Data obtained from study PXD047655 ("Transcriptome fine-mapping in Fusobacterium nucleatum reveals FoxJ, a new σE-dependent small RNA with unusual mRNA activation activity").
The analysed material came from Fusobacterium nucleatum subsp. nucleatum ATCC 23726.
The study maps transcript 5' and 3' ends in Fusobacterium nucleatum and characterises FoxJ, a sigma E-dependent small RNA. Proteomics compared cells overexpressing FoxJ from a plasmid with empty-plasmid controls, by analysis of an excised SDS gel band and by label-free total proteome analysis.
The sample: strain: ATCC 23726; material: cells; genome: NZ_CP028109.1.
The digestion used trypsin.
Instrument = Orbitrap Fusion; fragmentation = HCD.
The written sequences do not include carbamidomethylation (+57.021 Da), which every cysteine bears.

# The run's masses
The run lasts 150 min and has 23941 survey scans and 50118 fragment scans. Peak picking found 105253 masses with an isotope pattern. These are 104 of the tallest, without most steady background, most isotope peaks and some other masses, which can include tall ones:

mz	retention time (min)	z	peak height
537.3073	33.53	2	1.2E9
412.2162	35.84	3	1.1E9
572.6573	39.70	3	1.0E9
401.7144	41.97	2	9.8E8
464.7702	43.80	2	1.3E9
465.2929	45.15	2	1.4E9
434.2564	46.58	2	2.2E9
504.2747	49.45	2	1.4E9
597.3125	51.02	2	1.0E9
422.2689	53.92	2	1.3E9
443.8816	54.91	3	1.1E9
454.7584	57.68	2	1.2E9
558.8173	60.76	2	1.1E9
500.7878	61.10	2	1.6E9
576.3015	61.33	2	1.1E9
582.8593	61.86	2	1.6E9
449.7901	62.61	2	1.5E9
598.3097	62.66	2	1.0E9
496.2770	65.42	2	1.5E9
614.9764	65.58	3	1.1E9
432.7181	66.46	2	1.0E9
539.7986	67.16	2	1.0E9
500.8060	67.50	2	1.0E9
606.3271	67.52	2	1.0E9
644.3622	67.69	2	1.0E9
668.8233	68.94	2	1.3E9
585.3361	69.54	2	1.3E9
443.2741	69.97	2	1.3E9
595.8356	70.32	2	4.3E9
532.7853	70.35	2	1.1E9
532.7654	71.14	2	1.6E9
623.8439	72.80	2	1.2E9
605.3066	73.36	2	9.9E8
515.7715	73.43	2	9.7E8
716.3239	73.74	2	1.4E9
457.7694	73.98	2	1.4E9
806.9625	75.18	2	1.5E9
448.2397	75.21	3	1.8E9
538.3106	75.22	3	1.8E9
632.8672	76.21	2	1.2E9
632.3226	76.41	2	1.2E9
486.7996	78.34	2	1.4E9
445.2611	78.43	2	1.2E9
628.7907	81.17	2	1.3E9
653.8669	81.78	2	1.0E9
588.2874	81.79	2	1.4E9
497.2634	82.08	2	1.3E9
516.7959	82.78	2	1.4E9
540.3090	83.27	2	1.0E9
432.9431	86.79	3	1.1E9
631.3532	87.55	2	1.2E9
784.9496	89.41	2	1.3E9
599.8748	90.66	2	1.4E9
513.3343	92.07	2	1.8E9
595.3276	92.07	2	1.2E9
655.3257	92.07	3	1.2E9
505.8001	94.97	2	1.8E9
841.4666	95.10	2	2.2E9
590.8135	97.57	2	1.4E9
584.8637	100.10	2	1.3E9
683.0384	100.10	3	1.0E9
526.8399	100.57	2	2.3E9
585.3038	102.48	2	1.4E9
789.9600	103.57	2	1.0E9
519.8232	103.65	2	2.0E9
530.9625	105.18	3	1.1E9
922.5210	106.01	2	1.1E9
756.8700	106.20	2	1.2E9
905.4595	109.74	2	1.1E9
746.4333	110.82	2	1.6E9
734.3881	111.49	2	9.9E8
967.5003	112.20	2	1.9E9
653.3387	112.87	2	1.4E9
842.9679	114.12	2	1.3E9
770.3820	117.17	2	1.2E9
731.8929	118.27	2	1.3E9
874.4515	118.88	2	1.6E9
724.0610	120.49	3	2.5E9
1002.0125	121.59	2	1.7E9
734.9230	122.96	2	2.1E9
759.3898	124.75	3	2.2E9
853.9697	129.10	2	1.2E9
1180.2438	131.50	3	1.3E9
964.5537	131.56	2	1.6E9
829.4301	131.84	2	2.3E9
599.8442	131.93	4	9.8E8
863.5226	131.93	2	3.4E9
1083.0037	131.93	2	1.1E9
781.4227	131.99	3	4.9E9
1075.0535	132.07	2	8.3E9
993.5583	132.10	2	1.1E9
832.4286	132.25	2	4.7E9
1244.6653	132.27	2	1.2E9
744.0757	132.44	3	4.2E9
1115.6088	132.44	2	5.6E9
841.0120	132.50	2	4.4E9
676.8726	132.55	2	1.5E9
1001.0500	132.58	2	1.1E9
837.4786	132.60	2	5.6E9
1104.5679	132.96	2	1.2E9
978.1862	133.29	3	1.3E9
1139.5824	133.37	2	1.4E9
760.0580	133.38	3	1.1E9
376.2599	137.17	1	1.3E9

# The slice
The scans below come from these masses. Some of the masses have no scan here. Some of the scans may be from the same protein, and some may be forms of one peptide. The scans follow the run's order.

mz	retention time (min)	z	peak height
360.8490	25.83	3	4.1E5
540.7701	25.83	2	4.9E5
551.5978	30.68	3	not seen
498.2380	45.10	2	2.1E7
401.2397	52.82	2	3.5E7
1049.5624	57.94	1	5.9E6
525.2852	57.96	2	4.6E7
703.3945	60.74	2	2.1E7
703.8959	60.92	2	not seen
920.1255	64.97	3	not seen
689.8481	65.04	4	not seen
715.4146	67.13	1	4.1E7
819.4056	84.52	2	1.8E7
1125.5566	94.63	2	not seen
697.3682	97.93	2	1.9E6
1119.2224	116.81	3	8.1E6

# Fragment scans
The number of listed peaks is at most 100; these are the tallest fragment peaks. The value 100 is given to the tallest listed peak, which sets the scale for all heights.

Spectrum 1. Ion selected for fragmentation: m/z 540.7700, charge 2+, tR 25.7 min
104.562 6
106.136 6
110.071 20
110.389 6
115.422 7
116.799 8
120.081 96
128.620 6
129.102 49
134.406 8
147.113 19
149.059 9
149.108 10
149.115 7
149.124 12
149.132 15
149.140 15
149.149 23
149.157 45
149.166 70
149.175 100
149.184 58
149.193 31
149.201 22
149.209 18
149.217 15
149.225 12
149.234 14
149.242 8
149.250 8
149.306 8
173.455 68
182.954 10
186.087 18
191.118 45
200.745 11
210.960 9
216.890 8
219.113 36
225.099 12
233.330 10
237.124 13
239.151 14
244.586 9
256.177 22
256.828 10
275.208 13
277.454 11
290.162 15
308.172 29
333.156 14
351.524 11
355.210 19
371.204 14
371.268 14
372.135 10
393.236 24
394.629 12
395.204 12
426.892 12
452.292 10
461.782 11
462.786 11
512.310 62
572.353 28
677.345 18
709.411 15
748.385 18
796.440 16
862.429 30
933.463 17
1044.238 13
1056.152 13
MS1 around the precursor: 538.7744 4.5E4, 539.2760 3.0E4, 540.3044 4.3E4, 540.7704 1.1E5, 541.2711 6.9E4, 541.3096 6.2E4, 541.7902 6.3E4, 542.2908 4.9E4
What each peak is: 147.113 y1, 275.208 y2, 677.345 y6, 748.385 y7, 862.429 y8, 933.463 y9, 219.113 b2, 333.156 b3, 129.102 y1-H2O, 191.118 a2, 120.081 immonium F
Best match: FANASDAEKK (near certain)

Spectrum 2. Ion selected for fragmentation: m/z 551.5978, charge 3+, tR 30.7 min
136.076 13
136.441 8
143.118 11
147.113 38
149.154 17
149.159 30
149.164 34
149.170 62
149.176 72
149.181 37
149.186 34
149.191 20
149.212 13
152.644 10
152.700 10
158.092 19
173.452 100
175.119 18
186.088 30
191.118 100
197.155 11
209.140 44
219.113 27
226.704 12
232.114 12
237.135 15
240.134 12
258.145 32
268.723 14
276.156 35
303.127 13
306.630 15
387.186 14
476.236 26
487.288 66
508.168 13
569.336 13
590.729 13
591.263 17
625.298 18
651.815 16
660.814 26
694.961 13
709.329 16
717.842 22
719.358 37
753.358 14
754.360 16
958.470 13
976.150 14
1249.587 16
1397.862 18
Against scan 1, this peptide measures about 572.25 Da heavier. Recurring here: that scan's b2 and y1. Moved by the same mass: that scan's y6 to 1249.587 (y11 here).
What each peak is: 147.113 y1, 276.156 y2, 476.236 y4, 591.263 y5, 719.358 y6, 1249.587 y11, 625.298 y11++, 660.814 y12++, 717.842 y13++, 753.358 y14++, 219.113 b2, 258.145 y2-H2O, 387.186 y3-H2O, 651.815 y12-H2O++, 709.329 y13-NH3++, 191.118 a2
Best match: FANASDAEKKDAEEK (near certain)

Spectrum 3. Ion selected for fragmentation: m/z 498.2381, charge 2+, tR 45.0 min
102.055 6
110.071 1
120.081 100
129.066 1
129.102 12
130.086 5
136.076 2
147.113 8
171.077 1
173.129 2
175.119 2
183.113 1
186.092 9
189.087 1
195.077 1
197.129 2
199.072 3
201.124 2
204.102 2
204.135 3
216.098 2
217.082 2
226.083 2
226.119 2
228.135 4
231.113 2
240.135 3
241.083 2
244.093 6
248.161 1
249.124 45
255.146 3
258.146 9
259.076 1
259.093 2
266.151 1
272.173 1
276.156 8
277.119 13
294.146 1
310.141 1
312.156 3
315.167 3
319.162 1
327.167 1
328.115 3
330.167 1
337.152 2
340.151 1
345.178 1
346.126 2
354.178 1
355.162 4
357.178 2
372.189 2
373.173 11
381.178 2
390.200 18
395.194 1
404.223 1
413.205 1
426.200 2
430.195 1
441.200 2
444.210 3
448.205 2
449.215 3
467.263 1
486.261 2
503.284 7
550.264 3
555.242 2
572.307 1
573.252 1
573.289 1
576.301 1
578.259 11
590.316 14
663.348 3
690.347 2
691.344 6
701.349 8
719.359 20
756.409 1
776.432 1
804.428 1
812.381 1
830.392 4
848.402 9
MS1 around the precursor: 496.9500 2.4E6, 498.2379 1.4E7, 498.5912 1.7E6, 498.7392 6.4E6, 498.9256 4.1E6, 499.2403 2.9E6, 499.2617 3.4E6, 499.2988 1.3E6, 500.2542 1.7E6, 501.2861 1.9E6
What each peak is: 147.113 y1, 276.156 y2, 390.200 y3, 503.284 y4, 590.316 y5, 719.359 y6, 848.402 y7, 277.119 b2, 129.102 y1-H2O, 130.086 y1-NH3, 258.146 y2-H2O, 372.189 y3-H2O, 373.173 y3-NH3, 486.261 y4-NH3, 572.307 y5-H2O, 573.289 y5-NH3, 701.349 y6-H2O, 830.392 y7-H2O, 249.124 a2, 173.129 int SL-CO, 183.113 int SL-H2O, 189.087 int ES-CO, 199.072 int ES-H2O, 201.124 int SL, 216.098 int NE-CO, 217.082 int ES, 226.083 int NE-H2O, 228.135 int LN, 241.083 int EE-H2O, 244.093 int NE, 259.093 int EE, 312.156 int ESL-H2O, 315.167 int SLN, 328.115 int EES-H2O, 330.167 int ESL, 346.126 int EES, 357.178 int LNE, 444.210 int ESLN, 102.055 immonium E, 120.081 immonium F
Best match: FEESLNEK (near certain)
Likely also present: RYEELINKEDGK, 3+, precursor 498.59. Ions: 204.135 y2, 319.162 y3, 448.205 y4, 449.215 b3, 576.301 y5, 578.259 b4, 690.347 y6, 691.344 b5, 804.428 b6

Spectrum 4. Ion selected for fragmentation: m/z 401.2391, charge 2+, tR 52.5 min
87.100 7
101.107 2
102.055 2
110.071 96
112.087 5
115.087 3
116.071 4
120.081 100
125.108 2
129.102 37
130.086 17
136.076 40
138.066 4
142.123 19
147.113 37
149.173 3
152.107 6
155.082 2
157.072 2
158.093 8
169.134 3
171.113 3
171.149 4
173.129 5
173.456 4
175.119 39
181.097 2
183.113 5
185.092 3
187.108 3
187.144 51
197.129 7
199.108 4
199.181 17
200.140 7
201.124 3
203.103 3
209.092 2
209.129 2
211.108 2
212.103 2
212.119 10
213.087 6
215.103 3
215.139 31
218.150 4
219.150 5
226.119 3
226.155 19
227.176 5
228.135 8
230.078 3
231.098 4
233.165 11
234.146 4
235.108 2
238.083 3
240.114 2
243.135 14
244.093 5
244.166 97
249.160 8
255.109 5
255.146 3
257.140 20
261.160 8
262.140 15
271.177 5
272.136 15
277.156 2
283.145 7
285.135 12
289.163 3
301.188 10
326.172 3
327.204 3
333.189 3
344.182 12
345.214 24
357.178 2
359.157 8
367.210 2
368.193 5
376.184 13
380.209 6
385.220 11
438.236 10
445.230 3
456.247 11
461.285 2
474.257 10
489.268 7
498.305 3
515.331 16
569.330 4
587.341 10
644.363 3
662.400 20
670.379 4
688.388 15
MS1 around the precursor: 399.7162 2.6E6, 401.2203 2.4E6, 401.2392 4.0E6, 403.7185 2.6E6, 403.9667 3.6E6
What each peak is: 147.113 y1, 244.166 y2, 345.214 y3, 474.257 y4, 587.341 y5, 688.388 y6, 215.139 b2, 129.102 y1-H2O, 130.086 y1-NH3, 226.155 y2-H2O, 327.204 y3-H2O, 456.247 y4-H2O, 569.330 y5-H2O, 670.379 y6-H2O, 197.129 b2-H2O, 187.144 a2, 326.172 int TIE-H2O, 344.182 int TIE, 445.230 int TIET, 101.107 immonium K, 102.055 immonium E
Best match: ITIETPK (near certain)

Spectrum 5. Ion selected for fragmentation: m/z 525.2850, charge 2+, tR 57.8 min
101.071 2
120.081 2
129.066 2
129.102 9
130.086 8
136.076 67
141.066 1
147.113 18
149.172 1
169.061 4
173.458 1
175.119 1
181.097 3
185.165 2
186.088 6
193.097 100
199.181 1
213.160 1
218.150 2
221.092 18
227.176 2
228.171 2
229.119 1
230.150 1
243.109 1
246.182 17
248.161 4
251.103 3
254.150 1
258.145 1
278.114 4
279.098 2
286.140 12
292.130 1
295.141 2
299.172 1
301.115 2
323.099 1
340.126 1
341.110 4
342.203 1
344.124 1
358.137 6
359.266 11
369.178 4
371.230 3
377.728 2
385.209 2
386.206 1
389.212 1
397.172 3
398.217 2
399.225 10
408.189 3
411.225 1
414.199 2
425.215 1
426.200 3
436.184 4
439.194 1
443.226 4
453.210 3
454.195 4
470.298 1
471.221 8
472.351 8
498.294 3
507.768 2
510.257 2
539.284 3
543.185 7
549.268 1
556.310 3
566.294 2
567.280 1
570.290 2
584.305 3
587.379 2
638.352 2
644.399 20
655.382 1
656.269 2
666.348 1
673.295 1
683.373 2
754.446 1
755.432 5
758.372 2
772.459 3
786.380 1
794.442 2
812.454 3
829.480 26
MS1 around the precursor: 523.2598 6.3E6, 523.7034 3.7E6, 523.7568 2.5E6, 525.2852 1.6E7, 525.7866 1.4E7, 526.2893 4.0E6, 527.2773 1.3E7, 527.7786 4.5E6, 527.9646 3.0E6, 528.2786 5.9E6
What each peak is: 147.113 y1, 246.182 y2, 359.266 y3, 472.351 y4, 587.379 y5, 644.399 y6, 772.459 y7, 829.480 y8, 221.092 b2, 278.114 b3, 129.102 y1-H2O, 130.086 y1-NH3, 228.171 y2-H2O, 754.446 y7-H2O, 755.432 y7-NH3, 377.728 y7-H2O++, 812.454 y8-NH3, 673.295 b7-H2O, 786.380 b8-H2O, 193.097 a2, 185.165 int IV-CO, 186.088 int GQ, 199.181 int II-CO, 213.160 int IV, 227.176 int II, 229.119 int DI, 243.109 int GQG, 286.140 int GDI, 301.115 int QGD, 342.203 int DII, 358.137 int GQGD, 399.225 int GDII, 414.199 int QGDI, 101.071 immonium Q, 136.076 immonium Y
Best match: GYGQGDIIVK (near certain)

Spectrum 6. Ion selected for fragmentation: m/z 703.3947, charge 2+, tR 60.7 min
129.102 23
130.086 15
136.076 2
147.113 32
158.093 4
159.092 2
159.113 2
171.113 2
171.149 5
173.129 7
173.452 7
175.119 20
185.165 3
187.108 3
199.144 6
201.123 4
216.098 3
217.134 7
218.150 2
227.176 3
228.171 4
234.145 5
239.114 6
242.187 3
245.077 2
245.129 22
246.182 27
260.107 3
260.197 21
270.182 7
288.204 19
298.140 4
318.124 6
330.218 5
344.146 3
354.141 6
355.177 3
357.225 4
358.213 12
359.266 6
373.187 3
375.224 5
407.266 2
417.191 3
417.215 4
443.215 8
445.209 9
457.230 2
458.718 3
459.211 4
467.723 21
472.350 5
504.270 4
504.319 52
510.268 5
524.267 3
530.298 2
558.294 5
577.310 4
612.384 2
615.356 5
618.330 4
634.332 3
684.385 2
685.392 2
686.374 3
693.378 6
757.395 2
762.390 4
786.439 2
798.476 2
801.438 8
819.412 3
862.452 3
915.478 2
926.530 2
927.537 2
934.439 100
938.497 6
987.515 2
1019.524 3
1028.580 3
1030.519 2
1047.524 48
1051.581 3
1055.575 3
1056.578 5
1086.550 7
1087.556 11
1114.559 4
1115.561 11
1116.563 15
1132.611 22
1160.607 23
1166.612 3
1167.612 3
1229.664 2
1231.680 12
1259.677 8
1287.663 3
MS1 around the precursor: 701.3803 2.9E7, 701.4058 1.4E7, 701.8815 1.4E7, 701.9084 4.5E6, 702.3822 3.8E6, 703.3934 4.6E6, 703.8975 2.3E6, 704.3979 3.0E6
Relative to scan 5, the neutral mass is about 356.22 Da heavier. The peaks in common include that scan's y1, y2, y3 and y4. Moved by the same mass: that scan's b2 to 577.310 (b5 here), b3 to 634.332 (b6 here).
What each peak is: 147.113 y1, 246.182 y2, 359.266 y3, 472.350 y4, 201.123 b2, 357.225 b3, 577.310 b5, 634.332 b6, 762.390 b7, 819.412 b8, 934.439 b9, 467.723 b9++, 1047.524 b10, 524.267 b10++, 1160.607 b11, 1259.677 b12, 129.102 y1-H2O, 130.086 y1-NH3, 228.171 y2-H2O, 373.187 b7-NH3++, 458.718 b9-H2O++, 459.211 b9-NH3++, 173.129 a2, 1019.524 a10, 1132.611 a11, 1231.680 a12, 227.176 int II, 136.076 immonium Y
Best match: SLRGYGQGDIIVK (near certain)

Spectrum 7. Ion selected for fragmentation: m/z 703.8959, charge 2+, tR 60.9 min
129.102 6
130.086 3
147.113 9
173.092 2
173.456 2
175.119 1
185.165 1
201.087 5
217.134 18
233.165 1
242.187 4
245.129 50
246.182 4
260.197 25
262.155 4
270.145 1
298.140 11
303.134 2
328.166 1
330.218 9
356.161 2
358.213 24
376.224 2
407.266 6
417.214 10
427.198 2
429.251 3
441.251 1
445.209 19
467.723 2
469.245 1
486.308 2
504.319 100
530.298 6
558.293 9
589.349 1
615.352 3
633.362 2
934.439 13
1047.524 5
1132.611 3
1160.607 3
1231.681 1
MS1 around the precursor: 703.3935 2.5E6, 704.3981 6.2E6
What each peak is: 147.113 y1, 246.182 y2, 934.439 b9, 467.723 b9++, 1047.524 b10, 1160.607 b11, 129.102 y1-H2O, 130.086 y1-NH3, 1132.611 a11
Best match: SLRGYGQGDIIVK isolated at M+1 (very likely)

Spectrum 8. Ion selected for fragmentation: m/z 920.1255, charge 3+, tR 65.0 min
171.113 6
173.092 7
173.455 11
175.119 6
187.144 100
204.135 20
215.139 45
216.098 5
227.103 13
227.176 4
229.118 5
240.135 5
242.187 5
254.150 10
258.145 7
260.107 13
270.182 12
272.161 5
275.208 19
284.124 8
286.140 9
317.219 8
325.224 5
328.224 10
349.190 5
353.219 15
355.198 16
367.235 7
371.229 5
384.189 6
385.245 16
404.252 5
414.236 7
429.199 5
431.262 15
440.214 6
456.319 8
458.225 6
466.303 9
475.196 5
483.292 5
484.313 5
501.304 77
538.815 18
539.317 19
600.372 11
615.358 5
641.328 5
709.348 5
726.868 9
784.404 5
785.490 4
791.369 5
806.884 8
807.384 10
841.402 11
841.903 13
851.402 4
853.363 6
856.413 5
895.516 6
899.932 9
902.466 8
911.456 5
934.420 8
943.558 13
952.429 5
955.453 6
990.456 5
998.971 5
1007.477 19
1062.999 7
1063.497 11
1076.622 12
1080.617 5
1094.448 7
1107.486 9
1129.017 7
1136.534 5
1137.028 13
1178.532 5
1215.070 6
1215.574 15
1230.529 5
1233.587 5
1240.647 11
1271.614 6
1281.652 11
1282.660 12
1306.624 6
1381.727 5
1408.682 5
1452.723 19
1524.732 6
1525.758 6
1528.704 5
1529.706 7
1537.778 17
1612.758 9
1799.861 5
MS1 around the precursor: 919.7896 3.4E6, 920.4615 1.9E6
What each peak is: 275.208 y2, 404.252 y3, 501.304 y4, 600.372 y5, 785.490 y7, 943.558 y9, 1080.617 y10, 1240.647 y11, 1452.723 y13, 726.868 y13++, 1612.758 y14, 806.884 y14++, 856.413 y15++, 899.932 y16++, 1007.477 y18++, 1137.028 y20++, 1215.070 y22++, 1271.614 y23++, 215.139 b2, 328.224 b3, 385.245 b4, 484.313 b5, 615.358 b6, 483.292 y4-H2O, 955.453 y17-NH3++, 998.971 y18-NH3++, 1062.999 y19-NH3++, 367.235 b4-H2O, 466.303 b5-H2O, 187.144 a2, 456.319 a5, 171.113 int LG, 216.098 int QS, 227.103 int PE, 227.176 int IL, 240.135 int EK-H2O, 258.145 int EK, 260.107 int MQ, 270.182 int LGV, 325.224 int KVP, 355.198 int PEK, 475.196 int MQSQ, 807.384 y14++ iso1, 1063.497 y19-NH3++ iso1, 1215.574 y22++ iso1
Best match: TILGVMQSQSVCPDCHGTGKVPEKK isolated at M+2 (near certain)

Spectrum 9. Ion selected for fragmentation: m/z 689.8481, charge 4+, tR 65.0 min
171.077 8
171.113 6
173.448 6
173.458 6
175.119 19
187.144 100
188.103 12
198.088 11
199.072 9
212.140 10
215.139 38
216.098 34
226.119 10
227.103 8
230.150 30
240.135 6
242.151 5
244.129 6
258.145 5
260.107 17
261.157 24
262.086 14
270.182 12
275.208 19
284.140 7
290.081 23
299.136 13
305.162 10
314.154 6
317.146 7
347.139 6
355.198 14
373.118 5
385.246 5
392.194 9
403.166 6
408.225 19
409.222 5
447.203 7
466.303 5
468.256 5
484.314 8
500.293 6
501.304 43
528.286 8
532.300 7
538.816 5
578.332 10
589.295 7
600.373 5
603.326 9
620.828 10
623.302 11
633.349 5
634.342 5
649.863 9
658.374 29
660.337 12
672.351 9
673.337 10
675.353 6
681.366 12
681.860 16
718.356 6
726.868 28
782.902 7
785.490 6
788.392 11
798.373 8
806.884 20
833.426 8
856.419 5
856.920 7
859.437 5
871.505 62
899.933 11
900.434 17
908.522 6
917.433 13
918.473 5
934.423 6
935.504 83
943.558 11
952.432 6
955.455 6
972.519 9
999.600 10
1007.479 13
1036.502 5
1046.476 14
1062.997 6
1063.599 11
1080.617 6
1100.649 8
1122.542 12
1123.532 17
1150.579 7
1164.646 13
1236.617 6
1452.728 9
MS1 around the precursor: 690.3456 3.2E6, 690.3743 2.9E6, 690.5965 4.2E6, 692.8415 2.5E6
What each peak is: 275.208 y2, 501.304 y4, 600.373 y5, 785.490 y7, 943.558 y9, 1080.617 y10, 620.828 y11++, 1452.728 y13, 726.868 y13++, 806.884 y14++, 856.419 y15++, 899.933 y16++, 1007.479 y18++, 215.139 b2, 385.246 b4, 484.314 b5, 242.151 y4-H2O++, 1063.599 y10-NH3, 532.300 y10-NH3++, 718.356 y13-NH3++, 798.373 y14-NH3++, 955.455 y17-NH3++, 1062.997 y19-NH3++, 466.303 b5-H2O, 187.144 a2, 198.088 int GTG-H2O, 216.098 int GTG, 270.182 int LGV, 347.139 int MQS, 355.198 int PEK, 373.118 int CPD, 856.920 y15++ iso1, 900.434 y16++ iso1
Best match: TILGVMQSQSVCPDCHGTGKVPEKK (very likely)

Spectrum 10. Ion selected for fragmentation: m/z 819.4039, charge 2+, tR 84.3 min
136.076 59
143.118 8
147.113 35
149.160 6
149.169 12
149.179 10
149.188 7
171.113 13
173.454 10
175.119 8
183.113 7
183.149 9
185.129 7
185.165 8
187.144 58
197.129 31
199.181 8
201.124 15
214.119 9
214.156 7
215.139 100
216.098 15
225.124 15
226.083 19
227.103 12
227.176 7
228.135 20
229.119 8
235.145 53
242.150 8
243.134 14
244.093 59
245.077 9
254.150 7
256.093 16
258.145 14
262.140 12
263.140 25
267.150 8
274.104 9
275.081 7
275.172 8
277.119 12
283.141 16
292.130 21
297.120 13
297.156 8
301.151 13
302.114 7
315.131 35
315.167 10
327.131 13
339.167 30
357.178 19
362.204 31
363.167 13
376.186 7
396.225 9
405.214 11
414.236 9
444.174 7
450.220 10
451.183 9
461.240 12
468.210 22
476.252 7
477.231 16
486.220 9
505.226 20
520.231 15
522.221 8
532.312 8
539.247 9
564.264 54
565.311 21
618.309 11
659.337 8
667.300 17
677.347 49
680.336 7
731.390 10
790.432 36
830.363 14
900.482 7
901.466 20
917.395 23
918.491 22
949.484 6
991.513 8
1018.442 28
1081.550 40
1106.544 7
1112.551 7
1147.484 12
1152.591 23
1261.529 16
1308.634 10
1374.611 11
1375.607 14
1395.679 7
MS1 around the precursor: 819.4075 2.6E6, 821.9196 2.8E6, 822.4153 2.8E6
What each peak is: 147.113 y1, 275.172 y2, 362.204 y3, 477.231 y4, 564.264 y5, 677.347 y6, 790.432 y7, 918.491 y8, 1081.550 y9, 1152.591 y10, 1395.679 y12, 243.134 b2, 357.178 b3, 486.220 b4, 258.145 y2-NH3, 659.337 y6-H2O, 900.482 y8-H2O, 901.466 y8-NH3, 225.124 b2-H2O, 339.167 b3-H2O, 468.210 b4-H2O, 539.247 b5-H2O, 830.363 b7-H2O, 215.139 a2, 297.120 int NEA-H2O, 315.131 int NEA, 363.167 int AYQ, 405.214 int YQI, 476.252 int AYQI, 136.076 immonium Y
Best match: EINEAYQILSDSQK (near certain)

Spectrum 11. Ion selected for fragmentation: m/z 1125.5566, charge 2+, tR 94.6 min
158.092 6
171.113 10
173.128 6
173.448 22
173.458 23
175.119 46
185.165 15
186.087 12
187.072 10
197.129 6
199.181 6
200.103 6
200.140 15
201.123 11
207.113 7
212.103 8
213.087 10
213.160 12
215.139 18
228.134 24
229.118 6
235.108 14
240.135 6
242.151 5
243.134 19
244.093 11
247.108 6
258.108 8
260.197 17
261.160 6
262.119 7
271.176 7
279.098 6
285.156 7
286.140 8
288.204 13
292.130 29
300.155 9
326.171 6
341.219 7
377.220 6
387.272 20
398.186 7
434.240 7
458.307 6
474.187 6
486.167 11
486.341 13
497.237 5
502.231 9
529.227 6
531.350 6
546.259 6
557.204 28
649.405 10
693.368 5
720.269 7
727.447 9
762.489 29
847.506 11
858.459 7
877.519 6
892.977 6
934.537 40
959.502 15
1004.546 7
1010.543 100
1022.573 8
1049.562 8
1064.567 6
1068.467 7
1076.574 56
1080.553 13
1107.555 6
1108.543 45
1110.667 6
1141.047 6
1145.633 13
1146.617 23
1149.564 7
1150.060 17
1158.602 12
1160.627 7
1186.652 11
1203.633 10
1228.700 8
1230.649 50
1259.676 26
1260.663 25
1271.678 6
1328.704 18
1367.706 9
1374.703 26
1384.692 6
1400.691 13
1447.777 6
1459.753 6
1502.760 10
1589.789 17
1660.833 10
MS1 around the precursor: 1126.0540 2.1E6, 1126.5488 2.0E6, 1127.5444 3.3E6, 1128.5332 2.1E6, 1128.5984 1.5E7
What each peak is: 175.119 y1, 288.204 y2, 387.272 y3, 486.341 y4, 649.405 y5, 762.489 y6, 877.519 y7, 934.537 y8, 1145.633 y10, 1259.676 y12, 235.108 b2, 292.130 b3, 158.092 y1-NH3, 271.176 y2-NH3, 207.113 a2, 212.103 int GGP, 228.134 int GLG, 242.151 int AGL, 258.108 int GEA, 286.140 int GDL, 300.155 int LGE, 497.237 int PNGDL
Best match: YAGLGEASQNGGPNGDLYVVIR (near certain)

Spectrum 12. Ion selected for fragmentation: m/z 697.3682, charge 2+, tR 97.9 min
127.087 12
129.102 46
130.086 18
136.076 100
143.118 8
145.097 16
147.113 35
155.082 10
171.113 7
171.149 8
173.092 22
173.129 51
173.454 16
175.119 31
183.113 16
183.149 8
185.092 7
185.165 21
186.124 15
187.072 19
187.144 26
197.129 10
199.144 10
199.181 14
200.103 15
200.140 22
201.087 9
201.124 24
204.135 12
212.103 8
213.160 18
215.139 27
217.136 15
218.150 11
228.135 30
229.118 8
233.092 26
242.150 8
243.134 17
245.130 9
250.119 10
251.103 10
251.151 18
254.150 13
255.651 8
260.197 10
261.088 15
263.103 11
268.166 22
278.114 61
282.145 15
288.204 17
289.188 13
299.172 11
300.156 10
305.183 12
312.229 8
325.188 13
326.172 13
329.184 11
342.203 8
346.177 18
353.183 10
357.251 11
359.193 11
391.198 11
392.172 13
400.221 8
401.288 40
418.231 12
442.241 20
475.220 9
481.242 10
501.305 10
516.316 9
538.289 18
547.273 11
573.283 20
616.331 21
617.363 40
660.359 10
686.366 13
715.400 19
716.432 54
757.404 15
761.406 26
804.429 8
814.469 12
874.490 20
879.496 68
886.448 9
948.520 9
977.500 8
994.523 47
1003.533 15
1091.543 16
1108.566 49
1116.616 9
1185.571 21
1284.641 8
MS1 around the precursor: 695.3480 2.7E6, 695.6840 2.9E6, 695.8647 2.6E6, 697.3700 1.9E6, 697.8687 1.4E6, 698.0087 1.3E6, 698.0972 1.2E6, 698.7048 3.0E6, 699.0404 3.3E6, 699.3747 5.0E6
What each peak is: 147.113 y1, 218.150 y2, 289.188 y3, 418.231 y4, 547.273 y5, 660.359 y6, 761.406 y7, 874.490 y8, 1003.533 y9, 1116.616 y10, 278.114 b2, 391.198 b3, 129.102 y1-H2O, 130.086 y1-NH3, 200.140 y2-H2O, 201.124 y2-NH3, 400.221 y4-H2O, 261.088 b2-NH3, 250.119 a2, 136.076 immonium Y
Best match: YNLEITLEEAAK (near certain)

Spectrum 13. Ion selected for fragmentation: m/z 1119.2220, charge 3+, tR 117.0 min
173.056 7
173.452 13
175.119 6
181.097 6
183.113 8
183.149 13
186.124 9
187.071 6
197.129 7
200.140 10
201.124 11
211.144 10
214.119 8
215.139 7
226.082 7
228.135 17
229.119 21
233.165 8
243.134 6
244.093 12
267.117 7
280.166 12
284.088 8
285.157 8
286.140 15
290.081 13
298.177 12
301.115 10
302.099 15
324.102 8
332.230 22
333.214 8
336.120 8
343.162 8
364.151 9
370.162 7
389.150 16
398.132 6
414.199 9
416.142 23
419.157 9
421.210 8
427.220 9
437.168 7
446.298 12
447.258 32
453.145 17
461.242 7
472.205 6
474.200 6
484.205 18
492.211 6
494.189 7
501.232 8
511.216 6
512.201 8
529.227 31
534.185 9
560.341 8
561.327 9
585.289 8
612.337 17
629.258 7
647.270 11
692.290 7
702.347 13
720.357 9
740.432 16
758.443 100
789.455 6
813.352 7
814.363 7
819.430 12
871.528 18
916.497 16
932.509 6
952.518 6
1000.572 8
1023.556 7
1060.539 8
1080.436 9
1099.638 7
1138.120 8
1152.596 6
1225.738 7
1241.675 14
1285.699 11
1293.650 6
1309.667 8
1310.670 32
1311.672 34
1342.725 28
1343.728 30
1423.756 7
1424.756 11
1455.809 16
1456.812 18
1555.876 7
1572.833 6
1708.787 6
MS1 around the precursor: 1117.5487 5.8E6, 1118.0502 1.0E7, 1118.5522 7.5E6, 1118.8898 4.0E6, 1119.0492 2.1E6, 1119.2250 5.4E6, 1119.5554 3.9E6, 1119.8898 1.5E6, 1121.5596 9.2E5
What each peak is: 332.230 y3, 447.258 y4, 560.341 y5, 758.443 y7, 871.528 y8, 1000.572 y9, 1099.638 y10, 1285.699 y12, 1342.725 y13, 1455.809 y14, 173.056 b2, 302.099 b3, 416.142 b4, 529.227 b5, 692.290 b6, 1080.436 b9, 740.432 y7-H2O, 284.088 b3-H2O, 398.132 b4-H2O, 511.216 b5-H2O, 512.201 b5-NH3, 501.232 a5, 226.082 int GGE-H2O, 228.135 int LGG, 244.093 int GGE, 280.166 int PIS-H2O, 286.140 int GEV, 298.177 int PIS, 301.115 int GEN, 343.162 int GGEV, 389.150 int CEV, 414.199 int GENL, 427.220 int PTLN(deam), 453.145 int YCE, 461.242 int PISY, 612.337 int PTLN(deam)GK, 1343.728 y13 iso1, 1456.812 y14 iso1
Best match: DGENLYCEVPISYSTAVLGGEVEIPTLN(deam)GKK isolated at M+2 (very likely)

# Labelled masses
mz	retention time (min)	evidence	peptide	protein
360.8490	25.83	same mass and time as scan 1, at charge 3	FANASDAEKK	dnaJ
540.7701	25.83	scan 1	FANASDAEKK	dnaJ
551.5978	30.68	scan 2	FANASDAEKKDAEEK	dnaJ
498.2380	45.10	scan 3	FEESLNEK	dnaJ
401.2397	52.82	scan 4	ITIETPK	dnaJ
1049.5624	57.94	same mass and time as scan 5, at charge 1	GYGQGDIIVK	dnaJ
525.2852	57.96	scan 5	GYGQGDIIVK	dnaJ
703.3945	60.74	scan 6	SLRGYGQGDIIVK	dnaJ
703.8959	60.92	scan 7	SLRGYGQGDIIVK isolated at M+1	dnaJ
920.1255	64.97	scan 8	TILGVMQSQSVCPDCHGTGKVPEKK isolated at M+2	dnaJ
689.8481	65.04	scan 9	TILGVMQSQSVCPDCHGTGKVPEKK	dnaJ
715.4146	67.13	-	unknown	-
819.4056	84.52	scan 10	EINEAYQILSDSQK	dnaJ
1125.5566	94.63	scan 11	YAGLGEASQNGGPNGDLYVVIR	dnaJ
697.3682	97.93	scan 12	YNLEITLEEAAK	dnaJ
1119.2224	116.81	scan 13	DGENLYCEVPISYSTAVLGGEVEIPTLN(deam)GKK isolated at M+2	dnaJ

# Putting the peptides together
- Scans 1, 2, 3, 4, 5, 6, 7, 8, 9, 10, 11, 12 and 13: 11 peptides of Chaperone protein DnaJ (dnaJ, Q8RH03). These scans cover residues 37-51, 54-67, 136-147, 192-216, 248-269, 279-309, 332-351 and 364-371 of its 392 residues.